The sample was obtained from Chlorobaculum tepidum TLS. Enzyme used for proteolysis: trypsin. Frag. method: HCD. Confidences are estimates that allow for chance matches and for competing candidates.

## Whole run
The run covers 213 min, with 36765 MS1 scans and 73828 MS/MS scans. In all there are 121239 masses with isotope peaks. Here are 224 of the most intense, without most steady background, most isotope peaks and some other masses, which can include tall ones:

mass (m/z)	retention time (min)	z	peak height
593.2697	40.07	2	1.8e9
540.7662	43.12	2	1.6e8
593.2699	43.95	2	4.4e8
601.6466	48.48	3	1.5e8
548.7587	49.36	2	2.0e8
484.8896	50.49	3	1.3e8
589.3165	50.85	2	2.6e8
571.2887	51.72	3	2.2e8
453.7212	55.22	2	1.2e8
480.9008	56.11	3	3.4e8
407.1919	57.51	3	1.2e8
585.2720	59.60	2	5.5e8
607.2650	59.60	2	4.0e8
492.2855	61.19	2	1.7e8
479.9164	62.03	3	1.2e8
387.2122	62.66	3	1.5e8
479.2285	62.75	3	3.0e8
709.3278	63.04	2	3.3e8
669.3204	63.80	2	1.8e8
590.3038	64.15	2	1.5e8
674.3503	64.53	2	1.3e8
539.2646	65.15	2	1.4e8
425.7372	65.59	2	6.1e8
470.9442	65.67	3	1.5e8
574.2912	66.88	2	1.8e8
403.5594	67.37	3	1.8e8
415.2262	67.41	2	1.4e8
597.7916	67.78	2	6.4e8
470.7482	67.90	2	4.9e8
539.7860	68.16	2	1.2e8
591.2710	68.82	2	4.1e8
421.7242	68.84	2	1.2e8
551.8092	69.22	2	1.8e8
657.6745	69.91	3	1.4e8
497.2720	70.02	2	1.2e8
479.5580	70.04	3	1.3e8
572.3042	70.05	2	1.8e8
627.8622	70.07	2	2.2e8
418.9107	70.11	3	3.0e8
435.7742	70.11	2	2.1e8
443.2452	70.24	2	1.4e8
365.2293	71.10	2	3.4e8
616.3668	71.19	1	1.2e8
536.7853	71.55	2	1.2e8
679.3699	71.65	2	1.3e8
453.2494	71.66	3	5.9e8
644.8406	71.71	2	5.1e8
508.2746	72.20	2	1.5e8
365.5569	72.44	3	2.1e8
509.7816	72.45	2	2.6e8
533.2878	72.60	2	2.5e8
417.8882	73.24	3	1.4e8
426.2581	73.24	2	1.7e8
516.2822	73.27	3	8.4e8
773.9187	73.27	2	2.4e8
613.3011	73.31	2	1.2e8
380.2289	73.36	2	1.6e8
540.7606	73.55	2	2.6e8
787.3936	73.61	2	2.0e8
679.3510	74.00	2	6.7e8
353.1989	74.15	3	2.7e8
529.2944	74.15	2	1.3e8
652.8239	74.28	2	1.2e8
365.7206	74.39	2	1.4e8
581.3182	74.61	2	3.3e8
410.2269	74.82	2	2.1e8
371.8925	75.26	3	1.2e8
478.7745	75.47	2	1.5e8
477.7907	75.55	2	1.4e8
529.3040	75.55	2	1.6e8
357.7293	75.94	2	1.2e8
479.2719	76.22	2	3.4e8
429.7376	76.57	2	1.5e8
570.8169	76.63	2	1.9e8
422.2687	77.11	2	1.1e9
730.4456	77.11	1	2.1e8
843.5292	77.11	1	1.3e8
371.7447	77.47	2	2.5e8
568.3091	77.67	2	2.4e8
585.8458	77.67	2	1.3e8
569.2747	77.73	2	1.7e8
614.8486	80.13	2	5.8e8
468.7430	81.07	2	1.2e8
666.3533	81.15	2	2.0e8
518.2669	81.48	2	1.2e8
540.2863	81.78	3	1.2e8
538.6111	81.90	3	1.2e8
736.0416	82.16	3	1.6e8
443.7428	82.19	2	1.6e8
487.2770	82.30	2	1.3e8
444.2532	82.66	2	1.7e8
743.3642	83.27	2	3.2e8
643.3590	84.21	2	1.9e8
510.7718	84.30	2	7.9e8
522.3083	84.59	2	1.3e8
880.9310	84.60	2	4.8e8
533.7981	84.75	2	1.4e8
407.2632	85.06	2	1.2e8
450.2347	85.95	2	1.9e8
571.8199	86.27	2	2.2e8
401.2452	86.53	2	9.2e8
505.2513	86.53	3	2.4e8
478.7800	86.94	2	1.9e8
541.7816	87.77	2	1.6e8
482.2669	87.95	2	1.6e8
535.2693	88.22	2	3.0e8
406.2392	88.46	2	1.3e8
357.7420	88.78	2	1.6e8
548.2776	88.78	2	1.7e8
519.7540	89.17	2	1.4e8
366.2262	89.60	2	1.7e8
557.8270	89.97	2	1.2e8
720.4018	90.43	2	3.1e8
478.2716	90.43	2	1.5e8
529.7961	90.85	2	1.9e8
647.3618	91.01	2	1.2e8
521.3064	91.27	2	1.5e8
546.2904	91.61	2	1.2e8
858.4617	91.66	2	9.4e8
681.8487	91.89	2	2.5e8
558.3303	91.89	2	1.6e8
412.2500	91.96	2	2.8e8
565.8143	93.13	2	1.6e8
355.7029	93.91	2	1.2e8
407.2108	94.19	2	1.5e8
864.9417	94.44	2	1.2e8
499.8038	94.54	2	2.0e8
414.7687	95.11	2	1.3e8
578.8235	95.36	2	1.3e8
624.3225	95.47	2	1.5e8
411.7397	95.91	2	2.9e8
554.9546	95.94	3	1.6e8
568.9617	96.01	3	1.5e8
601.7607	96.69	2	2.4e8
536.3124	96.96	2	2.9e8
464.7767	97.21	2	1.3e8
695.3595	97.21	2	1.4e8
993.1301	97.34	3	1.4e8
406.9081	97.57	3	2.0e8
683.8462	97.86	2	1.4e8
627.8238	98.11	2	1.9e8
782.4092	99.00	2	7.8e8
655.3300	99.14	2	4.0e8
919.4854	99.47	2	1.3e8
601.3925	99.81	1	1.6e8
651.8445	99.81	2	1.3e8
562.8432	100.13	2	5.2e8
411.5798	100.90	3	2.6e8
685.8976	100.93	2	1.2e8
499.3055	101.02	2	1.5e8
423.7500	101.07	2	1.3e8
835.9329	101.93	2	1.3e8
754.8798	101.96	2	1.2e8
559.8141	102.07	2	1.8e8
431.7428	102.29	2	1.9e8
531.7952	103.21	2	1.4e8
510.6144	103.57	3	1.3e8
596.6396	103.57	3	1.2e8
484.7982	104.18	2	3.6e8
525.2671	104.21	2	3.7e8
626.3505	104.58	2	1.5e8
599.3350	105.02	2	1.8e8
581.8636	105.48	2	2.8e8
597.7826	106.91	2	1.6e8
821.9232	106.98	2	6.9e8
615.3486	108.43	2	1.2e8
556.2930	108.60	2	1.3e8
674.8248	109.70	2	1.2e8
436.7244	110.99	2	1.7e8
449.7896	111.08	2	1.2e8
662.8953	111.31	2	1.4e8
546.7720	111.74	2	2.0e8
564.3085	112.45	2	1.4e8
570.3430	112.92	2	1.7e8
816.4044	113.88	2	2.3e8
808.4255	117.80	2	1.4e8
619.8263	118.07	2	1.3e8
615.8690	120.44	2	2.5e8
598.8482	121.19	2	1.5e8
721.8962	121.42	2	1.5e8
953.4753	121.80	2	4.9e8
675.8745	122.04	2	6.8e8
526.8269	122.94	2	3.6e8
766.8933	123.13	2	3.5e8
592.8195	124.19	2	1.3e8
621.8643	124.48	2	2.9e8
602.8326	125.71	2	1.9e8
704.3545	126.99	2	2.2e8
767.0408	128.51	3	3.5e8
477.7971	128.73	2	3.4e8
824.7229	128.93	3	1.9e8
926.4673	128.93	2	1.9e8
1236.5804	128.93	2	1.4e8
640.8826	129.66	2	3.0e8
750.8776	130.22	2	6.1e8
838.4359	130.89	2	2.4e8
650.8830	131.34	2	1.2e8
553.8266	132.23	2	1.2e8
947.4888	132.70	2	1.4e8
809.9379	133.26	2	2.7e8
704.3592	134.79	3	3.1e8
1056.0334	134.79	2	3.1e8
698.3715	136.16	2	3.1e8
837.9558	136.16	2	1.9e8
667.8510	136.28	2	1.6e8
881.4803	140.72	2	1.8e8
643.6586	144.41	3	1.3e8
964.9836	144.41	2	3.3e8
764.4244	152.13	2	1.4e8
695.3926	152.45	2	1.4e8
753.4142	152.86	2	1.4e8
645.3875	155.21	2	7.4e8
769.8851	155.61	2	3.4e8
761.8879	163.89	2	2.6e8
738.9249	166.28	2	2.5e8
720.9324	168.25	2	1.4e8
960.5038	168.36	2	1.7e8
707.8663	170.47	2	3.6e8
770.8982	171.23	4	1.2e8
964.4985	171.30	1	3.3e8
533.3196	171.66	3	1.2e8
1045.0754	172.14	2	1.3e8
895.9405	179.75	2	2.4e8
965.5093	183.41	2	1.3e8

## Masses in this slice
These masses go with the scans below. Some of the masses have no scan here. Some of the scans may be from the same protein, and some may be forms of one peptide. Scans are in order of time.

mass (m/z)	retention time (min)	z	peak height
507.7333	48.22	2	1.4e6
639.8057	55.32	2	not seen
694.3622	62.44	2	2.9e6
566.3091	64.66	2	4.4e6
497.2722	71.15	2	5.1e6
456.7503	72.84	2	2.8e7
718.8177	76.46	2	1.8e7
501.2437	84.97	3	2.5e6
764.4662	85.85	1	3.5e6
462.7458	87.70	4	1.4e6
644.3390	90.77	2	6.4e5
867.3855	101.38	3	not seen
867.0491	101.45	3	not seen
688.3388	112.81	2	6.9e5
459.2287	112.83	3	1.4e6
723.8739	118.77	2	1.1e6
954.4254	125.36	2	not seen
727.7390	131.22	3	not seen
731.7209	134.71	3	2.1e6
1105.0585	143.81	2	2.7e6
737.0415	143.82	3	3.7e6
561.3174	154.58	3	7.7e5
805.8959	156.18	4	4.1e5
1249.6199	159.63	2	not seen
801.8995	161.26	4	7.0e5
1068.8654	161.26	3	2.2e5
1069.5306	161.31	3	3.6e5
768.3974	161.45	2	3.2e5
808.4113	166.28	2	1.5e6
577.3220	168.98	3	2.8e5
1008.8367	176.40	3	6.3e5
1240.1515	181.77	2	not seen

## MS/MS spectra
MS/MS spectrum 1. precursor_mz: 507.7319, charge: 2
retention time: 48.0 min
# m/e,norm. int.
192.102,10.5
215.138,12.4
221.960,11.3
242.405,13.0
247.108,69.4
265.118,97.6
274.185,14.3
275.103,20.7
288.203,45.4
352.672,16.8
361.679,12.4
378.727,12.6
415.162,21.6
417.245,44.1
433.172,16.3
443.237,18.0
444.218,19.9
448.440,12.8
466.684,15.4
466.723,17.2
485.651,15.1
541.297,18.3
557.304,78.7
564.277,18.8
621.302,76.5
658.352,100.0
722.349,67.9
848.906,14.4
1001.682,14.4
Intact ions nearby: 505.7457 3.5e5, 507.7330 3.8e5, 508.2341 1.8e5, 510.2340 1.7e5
Proposed peptide: EYTGM[+15.9949]EIR
Chance of being right: 99%
Other contenders: none in contention
Source protein: Lysine--tRNA ligase (lysS, Q8KCM7)
Peak identities:
  265.118 a2
  275.103 b2-H2O
  288.203 y2
  352.672 y6-H2O²⁺
  361.679 y6²⁺
  417.245 y3
  433.172 b4-H2O
  557.304 y5-CH4SO
  564.277 y4
  621.302 y5
  658.352 y6-CH4SO
  722.349 y6

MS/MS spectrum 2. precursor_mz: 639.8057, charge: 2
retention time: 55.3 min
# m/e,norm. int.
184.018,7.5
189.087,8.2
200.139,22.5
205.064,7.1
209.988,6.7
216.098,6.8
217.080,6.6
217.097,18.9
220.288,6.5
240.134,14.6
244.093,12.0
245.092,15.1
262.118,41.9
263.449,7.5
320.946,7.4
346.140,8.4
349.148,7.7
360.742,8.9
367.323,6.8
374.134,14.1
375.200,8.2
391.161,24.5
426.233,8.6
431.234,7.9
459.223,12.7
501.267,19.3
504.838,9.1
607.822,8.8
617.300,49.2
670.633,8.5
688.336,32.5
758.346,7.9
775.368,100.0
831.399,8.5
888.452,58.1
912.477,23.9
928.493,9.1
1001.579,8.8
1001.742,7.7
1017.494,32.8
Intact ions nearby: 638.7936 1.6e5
Proposed peptide: FNELSAGEQQR
Chance of being right: 99%
Other contenders: none in contention
Source protein: Iron compound ABC transporter, ATP-binding protein (CT0943, Q8KDV1)
Peak identities:
  216.098 SAG internal
  244.093 NE internal
  245.092 b2-NH3
  262.118 b2
  374.134 b3-NH3
  391.161 b3
  431.234 y3
  617.300 y5
  688.336 y6
  758.346 y7-NH3
  775.368 y7
  888.452 y8
  1017.494 y9

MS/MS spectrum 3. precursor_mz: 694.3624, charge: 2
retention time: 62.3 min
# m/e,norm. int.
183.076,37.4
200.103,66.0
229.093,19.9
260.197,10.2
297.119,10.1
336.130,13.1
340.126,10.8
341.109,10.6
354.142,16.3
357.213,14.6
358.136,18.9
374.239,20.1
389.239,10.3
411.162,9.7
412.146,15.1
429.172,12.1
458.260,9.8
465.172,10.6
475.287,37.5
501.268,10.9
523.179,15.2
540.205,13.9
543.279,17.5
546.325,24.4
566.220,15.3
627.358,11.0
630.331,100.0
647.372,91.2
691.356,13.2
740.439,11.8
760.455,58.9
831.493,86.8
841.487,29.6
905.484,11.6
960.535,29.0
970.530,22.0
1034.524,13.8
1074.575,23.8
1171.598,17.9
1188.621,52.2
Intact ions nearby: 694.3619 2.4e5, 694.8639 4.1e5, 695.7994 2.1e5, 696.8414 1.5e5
Proposed peptide: AQNNEAITATNLK
Chance of being right: 99%
Other contenders: none in contention
Source protein: Outer membrane efflux protein, putative (CT0758, Q8KED1)
Peak identities:
  183.076 b2-NH3
  200.103 b2
  229.093 NN internal
  260.197 y2
  297.119 b3-NH3
  340.126 NNE-H2O internal
  357.213 y3-NH3
  358.136 NNE internal
  374.239 y3
  411.162 b4-NH3
  429.172 NNEA internal
  458.260 y4-NH3
  475.287 y4
  540.205 b5-NH3
  546.325 y5
  647.372 y6
  760.455 y7
  831.493 y8
  960.535 y9
  1074.575 y10
  1171.598 y11-NH3
  1188.621 y11

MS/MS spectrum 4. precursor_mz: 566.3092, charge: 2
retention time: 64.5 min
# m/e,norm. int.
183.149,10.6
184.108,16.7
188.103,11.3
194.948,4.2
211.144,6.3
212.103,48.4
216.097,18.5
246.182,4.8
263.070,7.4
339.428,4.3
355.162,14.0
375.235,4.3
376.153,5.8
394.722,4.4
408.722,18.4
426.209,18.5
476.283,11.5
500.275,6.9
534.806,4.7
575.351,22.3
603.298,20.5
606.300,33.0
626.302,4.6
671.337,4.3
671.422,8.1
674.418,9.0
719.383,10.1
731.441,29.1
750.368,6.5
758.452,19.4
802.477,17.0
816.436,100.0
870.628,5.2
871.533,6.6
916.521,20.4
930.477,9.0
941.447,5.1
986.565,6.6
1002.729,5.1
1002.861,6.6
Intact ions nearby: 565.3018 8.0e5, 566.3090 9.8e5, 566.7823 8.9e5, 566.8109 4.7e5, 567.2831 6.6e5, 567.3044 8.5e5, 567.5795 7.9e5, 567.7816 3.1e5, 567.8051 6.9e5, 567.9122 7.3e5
Proposed peptide: NTNAGVVTSIR
Chance of being right: 99%
Other contenders: none in contention
Source protein: Outer membrane efflux protein, putative (CT0758, Q8KED1)
Peak identities:
  188.103 a2
  216.097 b2
  375.235 y3
  476.283 y4
  575.351 y5
  674.418 y6
  731.441 y7
  802.477 y8
  916.521 y9

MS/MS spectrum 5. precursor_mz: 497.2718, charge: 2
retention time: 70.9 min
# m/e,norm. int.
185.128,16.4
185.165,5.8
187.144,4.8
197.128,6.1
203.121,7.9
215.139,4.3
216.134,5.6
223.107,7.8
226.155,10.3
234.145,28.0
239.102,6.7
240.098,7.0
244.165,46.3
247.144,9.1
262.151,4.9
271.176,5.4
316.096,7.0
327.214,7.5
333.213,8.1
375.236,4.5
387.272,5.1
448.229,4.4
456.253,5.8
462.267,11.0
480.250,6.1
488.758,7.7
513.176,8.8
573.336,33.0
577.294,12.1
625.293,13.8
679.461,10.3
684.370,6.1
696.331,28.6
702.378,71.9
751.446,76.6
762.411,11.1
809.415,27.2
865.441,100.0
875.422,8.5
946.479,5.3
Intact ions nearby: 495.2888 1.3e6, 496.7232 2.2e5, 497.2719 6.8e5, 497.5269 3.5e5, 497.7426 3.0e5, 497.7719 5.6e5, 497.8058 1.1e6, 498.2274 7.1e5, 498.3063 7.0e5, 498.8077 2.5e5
Proposed peptide: AIIAESYAR
Chance of being right: 90%
Other contenders: none in contention
Source protein: 3-isopropylmalate dehydratase (CT0613, Q8KER9)
Peak identities:
  185.128 b2
  488.758 parent-NH3²⁺
  625.293 y5
  696.331 y6
  809.415 y7

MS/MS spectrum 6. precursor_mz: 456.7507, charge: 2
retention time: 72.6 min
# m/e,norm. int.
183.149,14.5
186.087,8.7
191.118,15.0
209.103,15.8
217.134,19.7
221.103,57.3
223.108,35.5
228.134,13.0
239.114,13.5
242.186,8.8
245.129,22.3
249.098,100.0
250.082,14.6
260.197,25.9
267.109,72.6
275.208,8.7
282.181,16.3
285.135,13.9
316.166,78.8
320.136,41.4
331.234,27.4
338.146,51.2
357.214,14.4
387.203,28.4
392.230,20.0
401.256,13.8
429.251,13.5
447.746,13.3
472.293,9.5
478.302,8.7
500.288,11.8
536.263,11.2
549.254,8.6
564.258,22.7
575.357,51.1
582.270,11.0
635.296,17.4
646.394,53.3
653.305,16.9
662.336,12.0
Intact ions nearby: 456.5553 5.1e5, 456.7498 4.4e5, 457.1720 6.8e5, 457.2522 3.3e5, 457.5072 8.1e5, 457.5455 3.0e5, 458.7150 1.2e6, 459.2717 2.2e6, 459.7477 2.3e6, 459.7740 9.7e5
Proposed peptide: EHAPFALK
Chance of being right: 99%
Other contenders: none in contention
Source protein: 3-isopropylmalate dehydratase (CT0613, Q8KER9)
Peak identities:
  209.103 HA internal
  217.134 PF-CO internal
  239.114 a2
  242.186 y2-H2O
  245.129 PF internal
  249.098 b2-H2O
  260.197 y2
  267.109 b2
  316.166 APF internal
  320.136 b3-H2O
  331.234 y3
  338.146 b3
  387.203 APFA internal
  392.230 y7²⁺
  429.251 PFAL internal
  447.746 parent-H2O²⁺
  478.302 y4
  564.258 b5-H2O
  575.357 y5
  582.270 b5
  635.296 b6-H2O
  646.394 y6
  653.305 b6

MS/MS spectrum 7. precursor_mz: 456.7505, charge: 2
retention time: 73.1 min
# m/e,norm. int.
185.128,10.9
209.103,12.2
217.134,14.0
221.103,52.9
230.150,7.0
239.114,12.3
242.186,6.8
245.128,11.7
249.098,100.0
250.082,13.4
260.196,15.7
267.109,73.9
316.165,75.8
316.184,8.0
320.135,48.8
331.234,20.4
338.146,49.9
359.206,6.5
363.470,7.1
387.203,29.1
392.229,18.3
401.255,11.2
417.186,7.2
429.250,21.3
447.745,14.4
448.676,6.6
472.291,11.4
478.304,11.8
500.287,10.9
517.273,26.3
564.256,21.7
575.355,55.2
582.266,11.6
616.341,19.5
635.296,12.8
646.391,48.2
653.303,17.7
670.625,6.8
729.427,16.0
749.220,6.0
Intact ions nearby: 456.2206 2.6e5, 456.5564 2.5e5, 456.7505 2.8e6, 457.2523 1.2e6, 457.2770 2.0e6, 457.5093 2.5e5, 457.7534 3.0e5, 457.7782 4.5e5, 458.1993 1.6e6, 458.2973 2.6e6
Same precursor as scan 6. Shared peaks include scan 6's b5, b6, y2, y3, y4, y5, y6 and y7²⁺.
Proposed peptide: EHAPFALK
Chance of being right: 99%
Other contenders: none in contention
Source protein: 3-isopropylmalate dehydratase (CT0613, Q8KER9)
Peak identities:
  185.128 AL internal
  209.103 HA internal
  217.134 PF-CO internal
  239.114 a2
  242.186 y2-H2O
  245.128 PF internal
  249.098 b2-H2O
  260.196 y2
  267.109 b2
  316.165 APF internal
  320.135 b3-H2O
  331.234 y3
  338.146 b3
  387.203 APFA internal
  392.229 y7²⁺
  417.186 b4-H2O
  429.250 PFAL internal
  447.745 parent-H2O²⁺
  478.304 y4
  564.256 b5-H2O
  575.355 y5
  582.266 b5
  635.296 b6-H2O
  646.391 y6
  653.303 b6

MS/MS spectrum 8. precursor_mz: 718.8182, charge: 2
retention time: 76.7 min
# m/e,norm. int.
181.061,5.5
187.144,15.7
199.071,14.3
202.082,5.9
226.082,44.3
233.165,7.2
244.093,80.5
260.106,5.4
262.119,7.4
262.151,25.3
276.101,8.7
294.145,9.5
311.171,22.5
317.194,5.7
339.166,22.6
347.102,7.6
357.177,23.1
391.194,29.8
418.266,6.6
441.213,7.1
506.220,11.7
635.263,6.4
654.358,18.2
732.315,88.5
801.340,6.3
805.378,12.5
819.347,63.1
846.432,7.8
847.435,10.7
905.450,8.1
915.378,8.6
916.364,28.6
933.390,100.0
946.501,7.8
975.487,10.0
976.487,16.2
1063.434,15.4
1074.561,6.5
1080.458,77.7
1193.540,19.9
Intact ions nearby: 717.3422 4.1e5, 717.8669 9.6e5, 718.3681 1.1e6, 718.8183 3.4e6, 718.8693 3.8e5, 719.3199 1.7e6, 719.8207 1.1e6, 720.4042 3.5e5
Proposed peptide: ENLFNSPEDESR
Chance of being right: 99%
Other contenders: none in contention
Source protein: YecA family protein (CT1066, Q8KDI4)
Peak identities:
  202.082 NS internal
  226.082 b2-H2O
  244.093 b2
  262.119 FN internal
  262.151 y2
  339.166 b3-H2O
  357.177 b3
  391.194 y3
  506.220 y4
  635.263 y5
  732.315 y6
  801.340 y7-H2O
  819.347 y7
  915.378 y8-H2O
  916.364 y8-NH3
  933.390 y8
  1063.434 y9-NH3
  1080.458 y9
  1193.540 y10

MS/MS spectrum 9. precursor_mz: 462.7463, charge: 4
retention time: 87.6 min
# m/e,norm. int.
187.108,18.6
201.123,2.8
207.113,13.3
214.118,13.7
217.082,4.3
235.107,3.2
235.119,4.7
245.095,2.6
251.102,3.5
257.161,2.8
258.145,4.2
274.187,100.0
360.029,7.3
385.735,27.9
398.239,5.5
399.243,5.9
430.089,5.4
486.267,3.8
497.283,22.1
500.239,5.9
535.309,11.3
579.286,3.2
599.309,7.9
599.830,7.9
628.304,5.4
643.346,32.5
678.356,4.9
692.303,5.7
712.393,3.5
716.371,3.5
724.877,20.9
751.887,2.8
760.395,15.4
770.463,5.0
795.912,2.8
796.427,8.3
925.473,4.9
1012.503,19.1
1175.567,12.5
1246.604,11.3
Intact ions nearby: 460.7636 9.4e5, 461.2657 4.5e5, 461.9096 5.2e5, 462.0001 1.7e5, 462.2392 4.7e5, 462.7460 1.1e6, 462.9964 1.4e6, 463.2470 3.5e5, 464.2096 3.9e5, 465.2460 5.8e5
Proposed peptide: SVAAAYSEALDKRPDVR
Chance of being right: 99%
Other contenders: none in contention
Source protein: Outer membrane efflux protein, putative (CT0758, Q8KED1)
Peak identities:
  187.108 b2
  207.113 AY-CO internal
  214.118 AAA internal
  217.082 SE internal
  235.107 AY internal
  251.102 YS internal
  257.161 y2-NH3
  258.145 b3
  274.187 y2
  385.735 y6²⁺
  486.267 y4
  497.283 DKRP internal
  535.309 y9²⁺
  599.830 y10²⁺
  643.346 y11²⁺
  716.371 y12-NH3²⁺
  724.877 y12²⁺
  751.887 y13-NH3²⁺
  760.395 y13²⁺
  770.463 y6
  795.912 y14²⁺

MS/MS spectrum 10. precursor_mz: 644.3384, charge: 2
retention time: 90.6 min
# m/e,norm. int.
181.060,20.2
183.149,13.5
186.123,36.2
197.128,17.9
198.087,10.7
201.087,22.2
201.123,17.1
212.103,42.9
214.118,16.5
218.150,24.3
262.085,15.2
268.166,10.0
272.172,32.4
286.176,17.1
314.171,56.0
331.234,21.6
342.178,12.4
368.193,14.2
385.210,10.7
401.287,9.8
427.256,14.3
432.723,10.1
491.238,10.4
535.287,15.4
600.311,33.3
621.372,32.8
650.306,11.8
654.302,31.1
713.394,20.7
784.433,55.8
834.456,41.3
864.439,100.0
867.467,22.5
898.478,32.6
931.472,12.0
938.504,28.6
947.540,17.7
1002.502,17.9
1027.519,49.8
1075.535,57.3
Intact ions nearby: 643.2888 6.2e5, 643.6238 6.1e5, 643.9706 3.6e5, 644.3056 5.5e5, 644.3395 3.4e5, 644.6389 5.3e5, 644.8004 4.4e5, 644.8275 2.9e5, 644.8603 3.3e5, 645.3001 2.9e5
Proposed peptide: TALAM[+15.9949]ALAQEPR
Chance of being right: 99%
Other contenders: none in contention
Source protein: Iron compound ABC transporter, ATP-binding protein (CT0943, Q8KDV1)
Peak identities:
  268.166 b3-H2O
  272.172 y2
  286.176 b3
  600.311 y5
  713.394 y6
  784.433 y7
  867.467 y8-CH4SO
  931.472 y8
  938.504 y9-CH4SO
  1002.502 y9
Probably mixed in: NM[+15.9949]ENYGYLIR, charge 2, m/z 644.80; its peaks: b2 262.085, y3 401.287, y5 621.372, y7 898.478, y8 1027.519

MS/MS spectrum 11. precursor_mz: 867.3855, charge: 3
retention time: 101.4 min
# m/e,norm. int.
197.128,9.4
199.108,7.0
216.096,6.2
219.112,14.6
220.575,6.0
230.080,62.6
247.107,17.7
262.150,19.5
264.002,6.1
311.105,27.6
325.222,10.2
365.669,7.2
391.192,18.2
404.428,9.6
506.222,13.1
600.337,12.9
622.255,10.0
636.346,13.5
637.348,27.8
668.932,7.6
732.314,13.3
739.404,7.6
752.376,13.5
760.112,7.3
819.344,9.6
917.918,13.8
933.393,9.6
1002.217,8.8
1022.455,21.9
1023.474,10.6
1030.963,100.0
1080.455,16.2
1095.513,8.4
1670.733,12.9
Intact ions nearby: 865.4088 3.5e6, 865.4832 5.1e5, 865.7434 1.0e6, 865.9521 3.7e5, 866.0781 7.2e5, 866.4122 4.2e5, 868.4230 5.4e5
Proposed peptide: YM[+15.9949]LDPENQRENLFNSPEDESR via the M+1 peak
Chance of being right: 99%
Other contenders: none in contention
Source protein: YecA family protein (CT1066, Q8KDI4)
Peak identities:
  247.107 b2-CH4SO
  262.150 y2
  311.105 b2
  391.192 y3
  506.222 y4
  732.314 y6
  819.344 y7
  917.918 y15²⁺
  933.393 y8
  1022.455 y17-NH3²⁺
  1030.963 y17²⁺
  1080.455 y9

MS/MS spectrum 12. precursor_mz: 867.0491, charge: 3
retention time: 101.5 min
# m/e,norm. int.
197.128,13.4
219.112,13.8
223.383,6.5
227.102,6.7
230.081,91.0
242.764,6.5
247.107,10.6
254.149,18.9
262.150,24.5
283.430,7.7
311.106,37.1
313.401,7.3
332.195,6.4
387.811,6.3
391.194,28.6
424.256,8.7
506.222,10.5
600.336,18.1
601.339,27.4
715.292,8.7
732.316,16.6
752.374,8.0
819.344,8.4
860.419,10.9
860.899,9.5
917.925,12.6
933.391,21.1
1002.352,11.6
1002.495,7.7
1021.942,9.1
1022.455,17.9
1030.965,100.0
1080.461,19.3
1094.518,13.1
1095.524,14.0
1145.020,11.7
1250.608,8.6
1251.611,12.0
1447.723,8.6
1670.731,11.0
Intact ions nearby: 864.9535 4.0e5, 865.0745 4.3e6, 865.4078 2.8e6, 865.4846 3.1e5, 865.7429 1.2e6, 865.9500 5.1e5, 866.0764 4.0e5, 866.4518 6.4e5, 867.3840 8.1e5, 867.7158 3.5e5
Relative to scan 8, the neutral mass is about 1162.50 Da heavier. The peaks in common include scan 8's y2, y3, y4, y6, y7, y8 and y9.
Proposed peptide: YM[+15.9949]LDPENQRENLFNSPEDESR
Chance of being right: 99%
Other contenders: none in contention
Source protein: YecA family protein (CT1066, Q8KDI4)
Peak identities:
  227.102 PE internal
  247.107 b2-CH4SO
  262.150 y2
  311.106 b2
  391.194 y3
  506.222 y4
  715.292 y6-NH3
  732.316 y6
  819.344 y7
  860.899 y14²⁺
  917.925 y15²⁺
  933.391 y8
  1022.455 y17-NH3²⁺
  1030.965 y17²⁺
  1080.461 y9
  1145.020 y19²⁺

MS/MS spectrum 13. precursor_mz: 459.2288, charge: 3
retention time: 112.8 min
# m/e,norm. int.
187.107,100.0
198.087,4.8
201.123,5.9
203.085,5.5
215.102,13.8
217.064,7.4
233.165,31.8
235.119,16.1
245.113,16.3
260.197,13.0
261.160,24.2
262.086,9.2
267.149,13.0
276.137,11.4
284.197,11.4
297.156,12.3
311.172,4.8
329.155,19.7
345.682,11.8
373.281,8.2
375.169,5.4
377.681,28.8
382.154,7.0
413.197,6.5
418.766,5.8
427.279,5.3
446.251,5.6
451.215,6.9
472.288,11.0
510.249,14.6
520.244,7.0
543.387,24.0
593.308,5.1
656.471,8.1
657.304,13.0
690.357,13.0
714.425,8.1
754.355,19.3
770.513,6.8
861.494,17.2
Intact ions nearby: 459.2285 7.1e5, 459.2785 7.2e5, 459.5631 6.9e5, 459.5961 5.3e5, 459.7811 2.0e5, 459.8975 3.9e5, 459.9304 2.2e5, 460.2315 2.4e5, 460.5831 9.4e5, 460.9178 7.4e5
Proposed peptide: DVIFFPHM[+15.9949]KPE
Chance of being right: 99%
Other contenders: none in contention
Source protein: Lysine--tRNA ligase (lysS, Q8KCM7)
Peak identities:
  187.107 y3²⁺
  215.102 b2
  233.165 IF-CO internal
  235.119 PH internal
  245.113 y2
  261.160 IF internal
  276.137 M[+15.9949]K internal
  297.156 y5-CH4SO²⁺
  329.155 y5²⁺
  345.682 y6-CH4SO²⁺
  377.681 y6²⁺
  382.154 PHM[+15.9949] internal
  413.197 HM[+15.9949]K internal
  451.215 y7²⁺
  510.249 PHM[+15.9949]K internal
  520.244 y4
  593.308 y5-CH4SO
  657.304 y5
  690.357 y6-CH4SO
  754.355 y6

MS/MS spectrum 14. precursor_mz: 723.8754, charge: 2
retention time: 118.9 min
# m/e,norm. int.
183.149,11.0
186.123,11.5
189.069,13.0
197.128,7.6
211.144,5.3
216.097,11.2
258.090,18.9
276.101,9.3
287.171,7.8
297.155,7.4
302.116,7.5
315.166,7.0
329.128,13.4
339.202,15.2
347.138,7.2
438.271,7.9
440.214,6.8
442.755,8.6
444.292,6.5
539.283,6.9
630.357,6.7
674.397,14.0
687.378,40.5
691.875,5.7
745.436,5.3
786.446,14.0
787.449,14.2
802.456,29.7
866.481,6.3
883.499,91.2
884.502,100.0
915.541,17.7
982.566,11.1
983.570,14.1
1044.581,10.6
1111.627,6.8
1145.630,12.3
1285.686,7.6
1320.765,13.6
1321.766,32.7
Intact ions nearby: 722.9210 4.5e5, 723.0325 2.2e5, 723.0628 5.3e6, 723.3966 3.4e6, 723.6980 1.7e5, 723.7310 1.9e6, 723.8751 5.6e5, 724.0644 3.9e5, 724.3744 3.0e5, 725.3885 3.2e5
Proposed peptide: PGM[+15.9949]TELGAPALAFR
Chance of being right: 90%
Other contenders: none in contention
Source protein: Iron compound ABC transporter, ATP-binding protein (CT0943, Q8KDV1)
Peak identities:
  302.116 b3
  674.397 y6
  691.875 parent-CH4SO²⁺
  745.436 y7
  802.456 y8
  915.541 y9
  1044.581 y10
  1145.630 y11
  1285.686 y13-CH4SO
Probably mixed in: GMSAVNTGKPIQVPVGGEVLGR, charge 3, m/z 722.73; its peaks: b2 189.069, b3 276.101, b4 347.138, y4 444.292, y6 630.357, y7 687.378, y8 786.446, y9 883.499, y10 982.566, y13 1320.765

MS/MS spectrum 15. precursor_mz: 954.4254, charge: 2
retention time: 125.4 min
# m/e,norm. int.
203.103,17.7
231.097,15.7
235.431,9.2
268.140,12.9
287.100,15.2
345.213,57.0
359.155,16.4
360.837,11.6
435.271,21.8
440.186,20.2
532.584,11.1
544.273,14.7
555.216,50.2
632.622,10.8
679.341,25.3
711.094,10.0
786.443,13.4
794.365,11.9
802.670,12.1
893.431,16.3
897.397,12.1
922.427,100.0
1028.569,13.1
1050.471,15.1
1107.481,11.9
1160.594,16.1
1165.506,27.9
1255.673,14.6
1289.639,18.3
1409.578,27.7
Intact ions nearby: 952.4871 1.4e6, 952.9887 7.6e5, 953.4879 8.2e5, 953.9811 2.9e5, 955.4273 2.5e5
Proposed peptide: [-17.0265]-QRGDDEAM[+15.9949]IVDEDFLR
Chance of being right: 90%
Other contenders: none in contention
Source protein: Lysine--tRNA ligase (lysS, Q8KCM7)
Peak identities:
  268.140 b2
  435.271 y3
  440.186 b4
  555.216 b5
  679.341 y5
  794.365 y6
  893.431 y7
  922.427 parent-CH4SO²⁺
  1160.594 y10-CH4SO
  1165.506 b11-CH4SO
  1289.639 y11-CH4SO
  1409.578 b13-CH4SO

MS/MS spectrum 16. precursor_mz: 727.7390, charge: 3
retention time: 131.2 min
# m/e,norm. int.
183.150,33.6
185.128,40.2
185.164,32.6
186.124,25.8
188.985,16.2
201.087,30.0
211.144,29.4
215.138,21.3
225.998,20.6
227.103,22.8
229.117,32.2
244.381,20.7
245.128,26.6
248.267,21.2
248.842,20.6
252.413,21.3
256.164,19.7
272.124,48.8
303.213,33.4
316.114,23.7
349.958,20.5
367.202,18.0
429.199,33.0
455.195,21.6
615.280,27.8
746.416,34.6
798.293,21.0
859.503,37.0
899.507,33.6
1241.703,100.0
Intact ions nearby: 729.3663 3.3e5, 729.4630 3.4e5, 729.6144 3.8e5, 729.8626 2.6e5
Proposed peptide: LAAEALDAGKPVWIASGLDKR
Chance of being right: 90%
Other contenders: none in contention
Source protein: Iron compound ABC transporter, ATP-binding protein (CT0943, Q8KDV1)
Peak identities:
  185.128 b2
  256.164 b3
  272.124 AAE internal
  303.213 y2
  367.202 b4-H2O
  429.199 EALD internal
  746.416 y7
  859.503 y8
  1241.703 y11

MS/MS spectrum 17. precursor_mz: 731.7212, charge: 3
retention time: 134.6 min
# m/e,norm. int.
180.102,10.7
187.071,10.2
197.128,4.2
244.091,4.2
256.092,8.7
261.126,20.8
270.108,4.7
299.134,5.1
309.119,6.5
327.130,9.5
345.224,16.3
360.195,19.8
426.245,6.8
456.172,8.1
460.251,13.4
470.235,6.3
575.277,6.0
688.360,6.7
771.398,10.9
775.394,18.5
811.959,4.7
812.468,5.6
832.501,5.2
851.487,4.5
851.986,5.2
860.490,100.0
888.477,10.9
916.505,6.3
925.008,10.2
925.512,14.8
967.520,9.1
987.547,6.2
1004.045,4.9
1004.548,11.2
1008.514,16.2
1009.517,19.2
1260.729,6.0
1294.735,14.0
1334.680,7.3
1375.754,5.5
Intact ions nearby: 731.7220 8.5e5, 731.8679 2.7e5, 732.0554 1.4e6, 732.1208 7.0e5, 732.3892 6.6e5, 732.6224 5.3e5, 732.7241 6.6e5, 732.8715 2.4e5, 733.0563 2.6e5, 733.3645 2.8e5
Proposed peptide: ADGTEPTARPPLVISLDDAVR
Chance of being right: 99%
Other contenders: none in contention
Source protein: Outer membrane efflux protein, putative (CT0758, Q8KED1)
Peak identities:
  187.071 b2
  244.091 b3
  327.130 b4-H2O
  345.224 y3
  426.245 PTAR internal
  456.172 b5-H2O
  460.251 y4
  575.277 y5
  688.360 y6
  775.394 y7
  811.959 y15²⁺
  812.468 y15²⁺ iso1
  851.487 y16-H2O²⁺
  851.986 y16-H2O²⁺ iso1
  860.490 y16²⁺
  888.477 y8
  916.505 y17-NH3²⁺
  925.008 y17²⁺
  925.512 y17²⁺ iso1
  987.547 y9
  1004.045 y19²⁺
  1004.548 y19²⁺ iso1
  1294.735 y12

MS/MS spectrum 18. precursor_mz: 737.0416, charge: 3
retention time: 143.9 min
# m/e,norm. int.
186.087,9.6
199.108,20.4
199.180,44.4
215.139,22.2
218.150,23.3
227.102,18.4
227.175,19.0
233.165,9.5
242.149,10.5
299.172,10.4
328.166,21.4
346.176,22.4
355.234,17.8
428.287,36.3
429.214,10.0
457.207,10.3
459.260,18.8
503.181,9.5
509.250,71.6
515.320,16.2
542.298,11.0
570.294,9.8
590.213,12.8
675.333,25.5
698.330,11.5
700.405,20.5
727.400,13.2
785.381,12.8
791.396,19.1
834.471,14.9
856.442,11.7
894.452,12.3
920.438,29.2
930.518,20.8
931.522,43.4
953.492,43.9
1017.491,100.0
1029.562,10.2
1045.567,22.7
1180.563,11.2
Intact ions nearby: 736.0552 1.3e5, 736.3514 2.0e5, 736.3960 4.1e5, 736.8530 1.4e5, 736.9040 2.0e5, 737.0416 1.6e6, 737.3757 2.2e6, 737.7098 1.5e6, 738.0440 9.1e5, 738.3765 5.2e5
Proposed peptide: LIQPTFITDYPEEM[+15.9949]SPLAK
Chance of being right: 99%
Other contenders: none in contention
Source protein: Lysine--tRNA ligase (lysS, Q8KCM7)
Peak identities:
  199.108 PT internal
  199.180 a2
  215.139 IT internal
  218.150 y2
  227.102 PE internal
  227.175 b2
  242.149 IQ internal
  328.166 PTF-H2O internal
  346.176 PTF internal
  355.234 b3
  428.287 y4
  459.260 PTFI internal
  503.181 PEEM[+15.9949] internal
  509.250 y9²⁺
  515.320 y5
  590.213 PEEM[+15.9949]S internal
  675.333 PTFITD internal
  700.405 b6
  727.400 y7-CH4SO
  791.396 y7
  856.442 y8-CH4SO
  920.438 y8
  953.492 y9-CH4SO
  1017.491 y9
  1029.562 b9
  1180.563 y10

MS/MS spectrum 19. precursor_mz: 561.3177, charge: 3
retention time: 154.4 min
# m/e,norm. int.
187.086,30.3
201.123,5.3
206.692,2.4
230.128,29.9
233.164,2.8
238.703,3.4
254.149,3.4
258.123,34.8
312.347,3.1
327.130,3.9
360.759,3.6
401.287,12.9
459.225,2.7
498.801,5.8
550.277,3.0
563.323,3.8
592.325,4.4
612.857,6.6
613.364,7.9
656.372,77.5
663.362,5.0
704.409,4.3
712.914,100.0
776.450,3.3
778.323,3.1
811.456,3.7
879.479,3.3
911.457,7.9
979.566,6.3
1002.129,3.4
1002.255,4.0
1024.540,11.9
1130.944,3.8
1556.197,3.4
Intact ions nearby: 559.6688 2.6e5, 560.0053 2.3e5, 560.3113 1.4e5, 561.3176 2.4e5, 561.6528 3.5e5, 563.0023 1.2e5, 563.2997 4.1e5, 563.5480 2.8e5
Proposed peptide: AWLSVENLRPDLIR
Chance of being right: 99%
Other contenders: none in contention
Source protein: Outer membrane efflux protein, putative (CT0758, Q8KED1)
Peak identities:
  201.123 LS internal
  230.128 a2
  258.123 b2
  401.287 y3
  498.801 y8²⁺
  563.323 y9²⁺
  612.857 y10²⁺
  613.364 y5
  656.372 y11²⁺
  712.914 y12²⁺
  979.566 y8-NH3

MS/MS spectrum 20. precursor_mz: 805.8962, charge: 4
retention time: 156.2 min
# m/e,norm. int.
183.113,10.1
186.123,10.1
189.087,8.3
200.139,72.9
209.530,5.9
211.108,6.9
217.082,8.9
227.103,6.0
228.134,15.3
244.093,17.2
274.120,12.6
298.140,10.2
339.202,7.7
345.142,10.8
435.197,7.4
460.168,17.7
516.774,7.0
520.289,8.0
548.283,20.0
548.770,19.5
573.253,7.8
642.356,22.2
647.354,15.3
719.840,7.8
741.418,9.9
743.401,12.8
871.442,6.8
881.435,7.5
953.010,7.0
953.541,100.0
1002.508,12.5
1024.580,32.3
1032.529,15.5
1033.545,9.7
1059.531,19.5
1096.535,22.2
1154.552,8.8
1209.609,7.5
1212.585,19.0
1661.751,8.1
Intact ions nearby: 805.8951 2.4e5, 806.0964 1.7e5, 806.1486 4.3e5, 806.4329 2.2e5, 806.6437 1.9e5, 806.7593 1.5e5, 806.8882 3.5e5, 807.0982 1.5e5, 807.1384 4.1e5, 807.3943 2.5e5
Proposed peptide: NIDTDQIIPAEHLVYSLSDPEEVKM[+15.9949]YGK
Chance of being right: 60%
Other contenders: none in contention
Source protein: 3-isopropylmalate dehydratase (CT0613, Q8KER9), if the peptide is right
Peak identities:
  186.123 y2-H2O
  200.139 a2
  211.108 b2-NH3
  228.134 b2
  298.140 PAE internal
  345.142 TDQ internal
  435.197 PAEH internal
  460.168 DTDQ internal
  516.774 y9-CH4SO²⁺
  548.283 PAEHL internal
  548.770 y9²⁺
  647.354 PAEHLV internal
  1032.529 y9-CH4SO
  1096.535 y9
  1154.552 y20²⁺
Probably mixed in: STESKNELLGFSVAPLTPELAGR, charge 3, m/z 806.10; its peaks: b2 189.087, y6 642.356, y7 743.401, y9 953.541, b9 1002.508, y10 1024.580, b10 1059.531

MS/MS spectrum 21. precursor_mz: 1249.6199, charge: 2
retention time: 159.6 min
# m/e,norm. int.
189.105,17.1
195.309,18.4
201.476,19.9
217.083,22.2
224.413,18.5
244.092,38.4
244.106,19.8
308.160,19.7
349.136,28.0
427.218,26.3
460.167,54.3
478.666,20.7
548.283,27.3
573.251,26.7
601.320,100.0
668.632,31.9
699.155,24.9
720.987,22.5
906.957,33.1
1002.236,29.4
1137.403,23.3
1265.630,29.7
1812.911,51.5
Proposed peptide: DTDQIIPAEHLVYSLSDPEEVK
Chance of being right: 90%
Other contenders: none in contention
Source protein: 3-isopropylmalate dehydratase (CT0613, Q8KER9)
Peak identities:
  217.083 b2
  244.092 DQ internal
  460.167 b4
  548.283 PAEHL internal
  573.251 b5
  601.320 y5
  906.957 y16²⁺
  1265.630 y11
  1812.911 y16

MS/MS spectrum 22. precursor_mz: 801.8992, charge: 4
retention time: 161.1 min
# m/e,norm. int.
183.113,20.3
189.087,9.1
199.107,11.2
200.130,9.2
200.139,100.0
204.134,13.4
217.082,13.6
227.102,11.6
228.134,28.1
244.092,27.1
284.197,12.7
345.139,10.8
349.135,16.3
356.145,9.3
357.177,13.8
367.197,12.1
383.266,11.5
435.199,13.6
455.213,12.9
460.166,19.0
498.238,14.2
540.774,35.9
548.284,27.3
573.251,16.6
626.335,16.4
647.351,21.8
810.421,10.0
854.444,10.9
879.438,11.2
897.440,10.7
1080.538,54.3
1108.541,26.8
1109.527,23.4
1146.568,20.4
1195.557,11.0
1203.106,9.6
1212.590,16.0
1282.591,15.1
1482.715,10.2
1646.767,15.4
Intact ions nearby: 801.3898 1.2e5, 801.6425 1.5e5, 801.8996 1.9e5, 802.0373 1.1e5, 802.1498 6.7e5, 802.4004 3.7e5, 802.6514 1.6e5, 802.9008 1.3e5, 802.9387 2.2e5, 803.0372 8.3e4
Proposed peptide: NIDTDQIIPAEHLVYSLSDPEEVKMYGK
Chance of being right: 90%
Other contenders: none in contention
Source protein: 3-isopropylmalate dehydratase (CT0613, Q8KER9)
Peak identities:
  189.087 DT-CO internal
  199.107 PE-CO internal
  200.139 a2
  204.134 y2
  217.082 DT internal
  227.102 PE internal
  228.134 b2
  244.092 DQ internal
  345.139 TDQ internal
  356.145 PEE internal
  357.177 DQI internal
  367.197 y3
  435.199 PAEH internal
  455.213 PEEV internal
  460.166 DTDQ internal
  498.238 y4
  540.774 y9²⁺
  548.284 PAEHL internal
  626.335 y5
  647.351 PAEHLV internal
  854.444 y7
  1080.538 y9
  1146.568 y20²⁺
  1195.557 y10
  1203.106 y21²⁺
  1282.591 y11
  1482.715 y13

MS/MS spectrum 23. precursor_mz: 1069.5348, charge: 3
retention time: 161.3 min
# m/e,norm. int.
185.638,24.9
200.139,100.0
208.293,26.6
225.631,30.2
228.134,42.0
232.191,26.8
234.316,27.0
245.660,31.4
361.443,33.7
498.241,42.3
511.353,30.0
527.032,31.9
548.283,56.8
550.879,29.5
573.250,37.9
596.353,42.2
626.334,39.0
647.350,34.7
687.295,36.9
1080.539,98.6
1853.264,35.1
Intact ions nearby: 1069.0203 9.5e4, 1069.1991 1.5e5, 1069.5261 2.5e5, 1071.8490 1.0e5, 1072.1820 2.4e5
Proposed peptide: NIDTDQIIPAEHLVYSLSDPEEVKMYGK via the M+2 peak
Chance of being right: 60%
Other contenders: none in contention
Source protein: 3-isopropylmalate dehydratase (CT0613, Q8KER9), if the peptide is right
Peak identities:
  200.139 a2
  228.134 b2
  498.241 y4
  548.283 PAEHL internal
  626.334 y5
  647.350 PAEHLV internal
  687.295 b6
  1080.539 y9

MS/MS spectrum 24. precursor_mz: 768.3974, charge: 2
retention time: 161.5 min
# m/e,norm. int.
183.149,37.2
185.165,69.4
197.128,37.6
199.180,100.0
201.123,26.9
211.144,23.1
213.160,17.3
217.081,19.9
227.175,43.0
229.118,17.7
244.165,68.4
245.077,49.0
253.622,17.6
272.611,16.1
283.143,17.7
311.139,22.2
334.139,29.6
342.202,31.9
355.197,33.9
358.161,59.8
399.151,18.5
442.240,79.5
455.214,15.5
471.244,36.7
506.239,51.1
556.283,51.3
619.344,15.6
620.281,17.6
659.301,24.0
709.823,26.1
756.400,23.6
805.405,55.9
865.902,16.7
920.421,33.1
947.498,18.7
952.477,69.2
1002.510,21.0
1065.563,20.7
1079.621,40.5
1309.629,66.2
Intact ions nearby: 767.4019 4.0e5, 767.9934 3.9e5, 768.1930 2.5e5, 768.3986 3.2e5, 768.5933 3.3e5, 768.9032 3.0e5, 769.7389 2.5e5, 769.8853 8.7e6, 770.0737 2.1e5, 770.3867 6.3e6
Proposed peptide: IIDEIFGEFVEPK
Chance of being right: 90%
Other contenders: none in contention
Source protein: Lysine--tRNA ligase (lysS, Q8KCM7)
Peak identities:
  199.180 a2
  227.175 b2
  244.165 y2
  334.139 FGE internal
  342.202 b3
  355.197 y3-H2O
  358.161 IDE internal
  471.244 b4
  619.344 y5
  805.405 y7
  952.477 y8
  1065.563 y9
  1309.629 y11

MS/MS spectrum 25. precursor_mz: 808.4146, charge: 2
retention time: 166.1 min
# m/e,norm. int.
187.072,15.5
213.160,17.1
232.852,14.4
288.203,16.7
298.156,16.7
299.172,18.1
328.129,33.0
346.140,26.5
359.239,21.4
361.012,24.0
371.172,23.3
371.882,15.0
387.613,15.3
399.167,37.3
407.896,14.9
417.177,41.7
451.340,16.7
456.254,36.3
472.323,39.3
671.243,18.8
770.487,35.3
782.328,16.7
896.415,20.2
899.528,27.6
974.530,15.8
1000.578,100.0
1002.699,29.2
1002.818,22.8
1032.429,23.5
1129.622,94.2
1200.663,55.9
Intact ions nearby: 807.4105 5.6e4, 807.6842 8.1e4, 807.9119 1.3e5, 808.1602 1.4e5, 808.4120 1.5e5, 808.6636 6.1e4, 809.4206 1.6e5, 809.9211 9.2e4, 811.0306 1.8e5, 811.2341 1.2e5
Proposed peptide: unidentified

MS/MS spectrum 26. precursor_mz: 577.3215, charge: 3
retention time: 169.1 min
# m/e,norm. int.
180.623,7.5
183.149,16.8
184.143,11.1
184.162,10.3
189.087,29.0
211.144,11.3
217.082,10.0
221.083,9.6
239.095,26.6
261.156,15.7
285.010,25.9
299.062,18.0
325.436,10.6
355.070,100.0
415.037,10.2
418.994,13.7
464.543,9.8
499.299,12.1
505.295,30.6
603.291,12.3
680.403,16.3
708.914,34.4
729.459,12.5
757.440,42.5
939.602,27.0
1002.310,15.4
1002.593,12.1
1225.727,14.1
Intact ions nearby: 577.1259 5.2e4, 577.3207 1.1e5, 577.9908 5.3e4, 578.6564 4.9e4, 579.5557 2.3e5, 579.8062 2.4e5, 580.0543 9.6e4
Proposed peptide: SEPGLVERFELIVGGK
Chance of being right: 90%
Other contenders: none in contention
Source protein: Lysine--tRNA ligase (lysS, Q8KCM7)
Peak identities:
  189.087 a2
  217.082 b2
  261.156 y3
  505.295 y14³⁺
  680.403 y12²⁺
  708.914 y13²⁺
  757.440 y14²⁺

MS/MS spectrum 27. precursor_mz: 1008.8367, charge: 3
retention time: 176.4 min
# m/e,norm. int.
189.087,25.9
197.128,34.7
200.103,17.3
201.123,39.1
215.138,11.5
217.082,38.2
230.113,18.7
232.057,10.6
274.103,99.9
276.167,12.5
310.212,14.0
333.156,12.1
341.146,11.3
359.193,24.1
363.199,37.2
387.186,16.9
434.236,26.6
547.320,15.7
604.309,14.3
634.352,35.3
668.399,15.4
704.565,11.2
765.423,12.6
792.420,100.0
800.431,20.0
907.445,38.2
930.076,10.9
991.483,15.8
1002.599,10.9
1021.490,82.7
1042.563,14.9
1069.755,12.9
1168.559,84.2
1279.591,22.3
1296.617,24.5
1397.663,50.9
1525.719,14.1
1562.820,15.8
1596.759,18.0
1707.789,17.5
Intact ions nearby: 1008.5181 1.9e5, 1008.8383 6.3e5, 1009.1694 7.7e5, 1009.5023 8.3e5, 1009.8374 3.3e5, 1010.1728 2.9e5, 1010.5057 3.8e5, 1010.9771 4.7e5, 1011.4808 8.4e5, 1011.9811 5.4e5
Proposed peptide: SEGLPVLSAFGQLEAQTQFNDGTSLASTR
Chance of being right: 99%
Other contenders: none in contention
Source protein: Outer membrane efflux protein, putative (CT0758, Q8KED1)
Peak identities:
  189.087 a2
  197.128 PV internal
  200.103 AQ internal
  201.123 LS internal
  217.082 b2
  230.113 QT internal
  274.103 b3
  276.167 y2
  310.212 LPV internal
  333.156 FGQ internal
  359.193 a4
  363.199 y3
  387.186 b4
  434.236 y4
  547.320 y5
  634.352 y6
  792.420 y8
  907.445 y9
  1021.490 y10
  1168.559 y11
  1279.591 y12-NH3
  1296.617 y12
  1397.663 y13
  1525.719 y14
  1596.759 y15
  1707.789 y16-H2O

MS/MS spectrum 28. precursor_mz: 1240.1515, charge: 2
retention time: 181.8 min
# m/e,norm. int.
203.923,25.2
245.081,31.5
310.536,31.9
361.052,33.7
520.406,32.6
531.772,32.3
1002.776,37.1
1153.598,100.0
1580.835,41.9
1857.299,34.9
Proposed peptide: WPVSSTAGLQLSVPIFSGFATSAR
Chance of being right: 60%
Other contenders: none in contention
Source protein: Outer membrane efflux protein, putative (CT0758, Q8KED1), if the peptide is right
Peak identities:
  1153.598 y11
  1580.835 y15

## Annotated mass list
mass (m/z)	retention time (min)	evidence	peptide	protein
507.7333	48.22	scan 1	EYTGM[+15.9949]EIR	lysS
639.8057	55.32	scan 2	FNELSAGEQQR	Iron compound ABC transporter, ATP-binding protein (Q8KDV1)
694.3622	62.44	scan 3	AQNNEAITATNLK	Outer membrane efflux protein, putative (Q8KED1)
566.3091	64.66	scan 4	NTNAGVVTSIR	Outer membrane efflux protein, putative (Q8KED1)
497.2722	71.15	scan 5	AIIAESYAR	3-isopropylmalate dehydratase (Q8KER9)
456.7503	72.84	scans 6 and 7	EHAPFALK	3-isopropylmalate dehydratase (Q8KER9)
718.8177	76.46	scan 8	ENLFNSPEDESR	YecA family protein (Q8KDI4)
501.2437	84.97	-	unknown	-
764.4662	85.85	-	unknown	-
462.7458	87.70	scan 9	SVAAAYSEALDKRPDVR	Outer membrane efflux protein, putative (Q8KED1)
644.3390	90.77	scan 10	TALAM[+15.9949]ALAQEPR	Iron compound ABC transporter, ATP-binding protein (Q8KDV1)
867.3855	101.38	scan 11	YM[+15.9949]LDPENQRENLFNSPEDESR via the M+1 peak	YecA family protein (Q8KDI4)
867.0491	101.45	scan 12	YM[+15.9949]LDPENQRENLFNSPEDESR	YecA family protein (Q8KDI4)
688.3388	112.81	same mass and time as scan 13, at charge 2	DVIFFPHM[+15.9949]KPE	lysS
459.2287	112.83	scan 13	DVIFFPHM[+15.9949]KPE	lysS
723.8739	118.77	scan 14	PGM[+15.9949]TELGAPALAFR	Iron compound ABC transporter, ATP-binding protein (Q8KDV1)
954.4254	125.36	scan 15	[-17.0265]-QRGDDEAM[+15.9949]IVDEDFLR	lysS
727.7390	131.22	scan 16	LAAEALDAGKPVWIASGLDKR	Iron compound ABC transporter, ATP-binding protein (Q8KDV1)
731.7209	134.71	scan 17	ADGTEPTARPPLVISLDDAVR	Outer membrane efflux protein, putative (Q8KED1)
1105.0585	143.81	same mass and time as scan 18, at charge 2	LIQPTFITDYPEEM[+15.9949]SPLAK	lysS
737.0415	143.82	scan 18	LIQPTFITDYPEEM[+15.9949]SPLAK	lysS
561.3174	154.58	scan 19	AWLSVENLRPDLIR	Outer membrane efflux protein, putative (Q8KED1)
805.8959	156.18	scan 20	NIDTDQIIPAEHLVYSLSDPEEVKM[+15.9949]YGK (uncertain)	3-isopropylmalate dehydratase (Q8KER9), if the peptide is right
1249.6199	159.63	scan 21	DTDQIIPAEHLVYSLSDPEEVK	3-isopropylmalate dehydratase (Q8KER9)
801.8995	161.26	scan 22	NIDTDQIIPAEHLVYSLSDPEEVKMYGK	3-isopropylmalate dehydratase (Q8KER9)
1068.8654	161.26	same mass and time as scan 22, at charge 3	NIDTDQIIPAEHLVYSLSDPEEVKMYGK	3-isopropylmalate dehydratase (Q8KER9)
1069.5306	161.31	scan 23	NIDTDQIIPAEHLVYSLSDPEEVKMYGK via the M+2 peak (uncertain)	3-isopropylmalate dehydratase (Q8KER9), if the peptide is right
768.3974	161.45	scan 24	IIDEIFGEFVEPK	lysS
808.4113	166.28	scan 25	unknown	-
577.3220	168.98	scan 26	SEPGLVERFELIVGGK	lysS
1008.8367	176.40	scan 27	SEGLPVLSAFGQLEAQTQFNDGTSLASTR	Outer membrane efflux protein, putative (Q8KED1)
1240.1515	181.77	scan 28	WPVSSTAGLQLSVPIFSGFATSAR (uncertain)	Outer membrane efflux protein, putative (Q8KED1), if the peptide is right

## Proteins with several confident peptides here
- Scans 1, 13, 15, 18, 24 and 26: 6 peptides of Lysine--tRNA ligase (lysS, Q8KCM7). These scans cover residues 344-351, 378-409, 413-428, 455-470 and 501-511 of its 511 residues.
- Scans 2, 10, 14 and 16: 4 peptides of Iron compound ABC transporter, ATP-binding protein (CT0943, Q8KDV1). These scans cover residues 2-15, 144-166 and 367-387 of its 429 residues.
- Scans 3, 4, 9, 17, 19 and 27: 6 peptides of Outer membrane efflux protein, putative (CT0758, Q8KED1). These scans cover residues 43-63, 171-181, 228-254, 281-297 and 315-343 of its 480 residues. Scan 28 may belong here too.
- Scans 5, 6, 7, 21 and 22: 4 peptides of 3-isopropylmalate dehydratase (CT0613, Q8KER9). These scans cover residues 15-42, 88-95 and 101-109 of its 190 residues. Scans 20 and 23 may belong here too.
- Scans 8, 11 and 12: 2 peptides of YecA family protein (CT1066, Q8KDI4). These scans cover residues 61-81 of its 203 residues.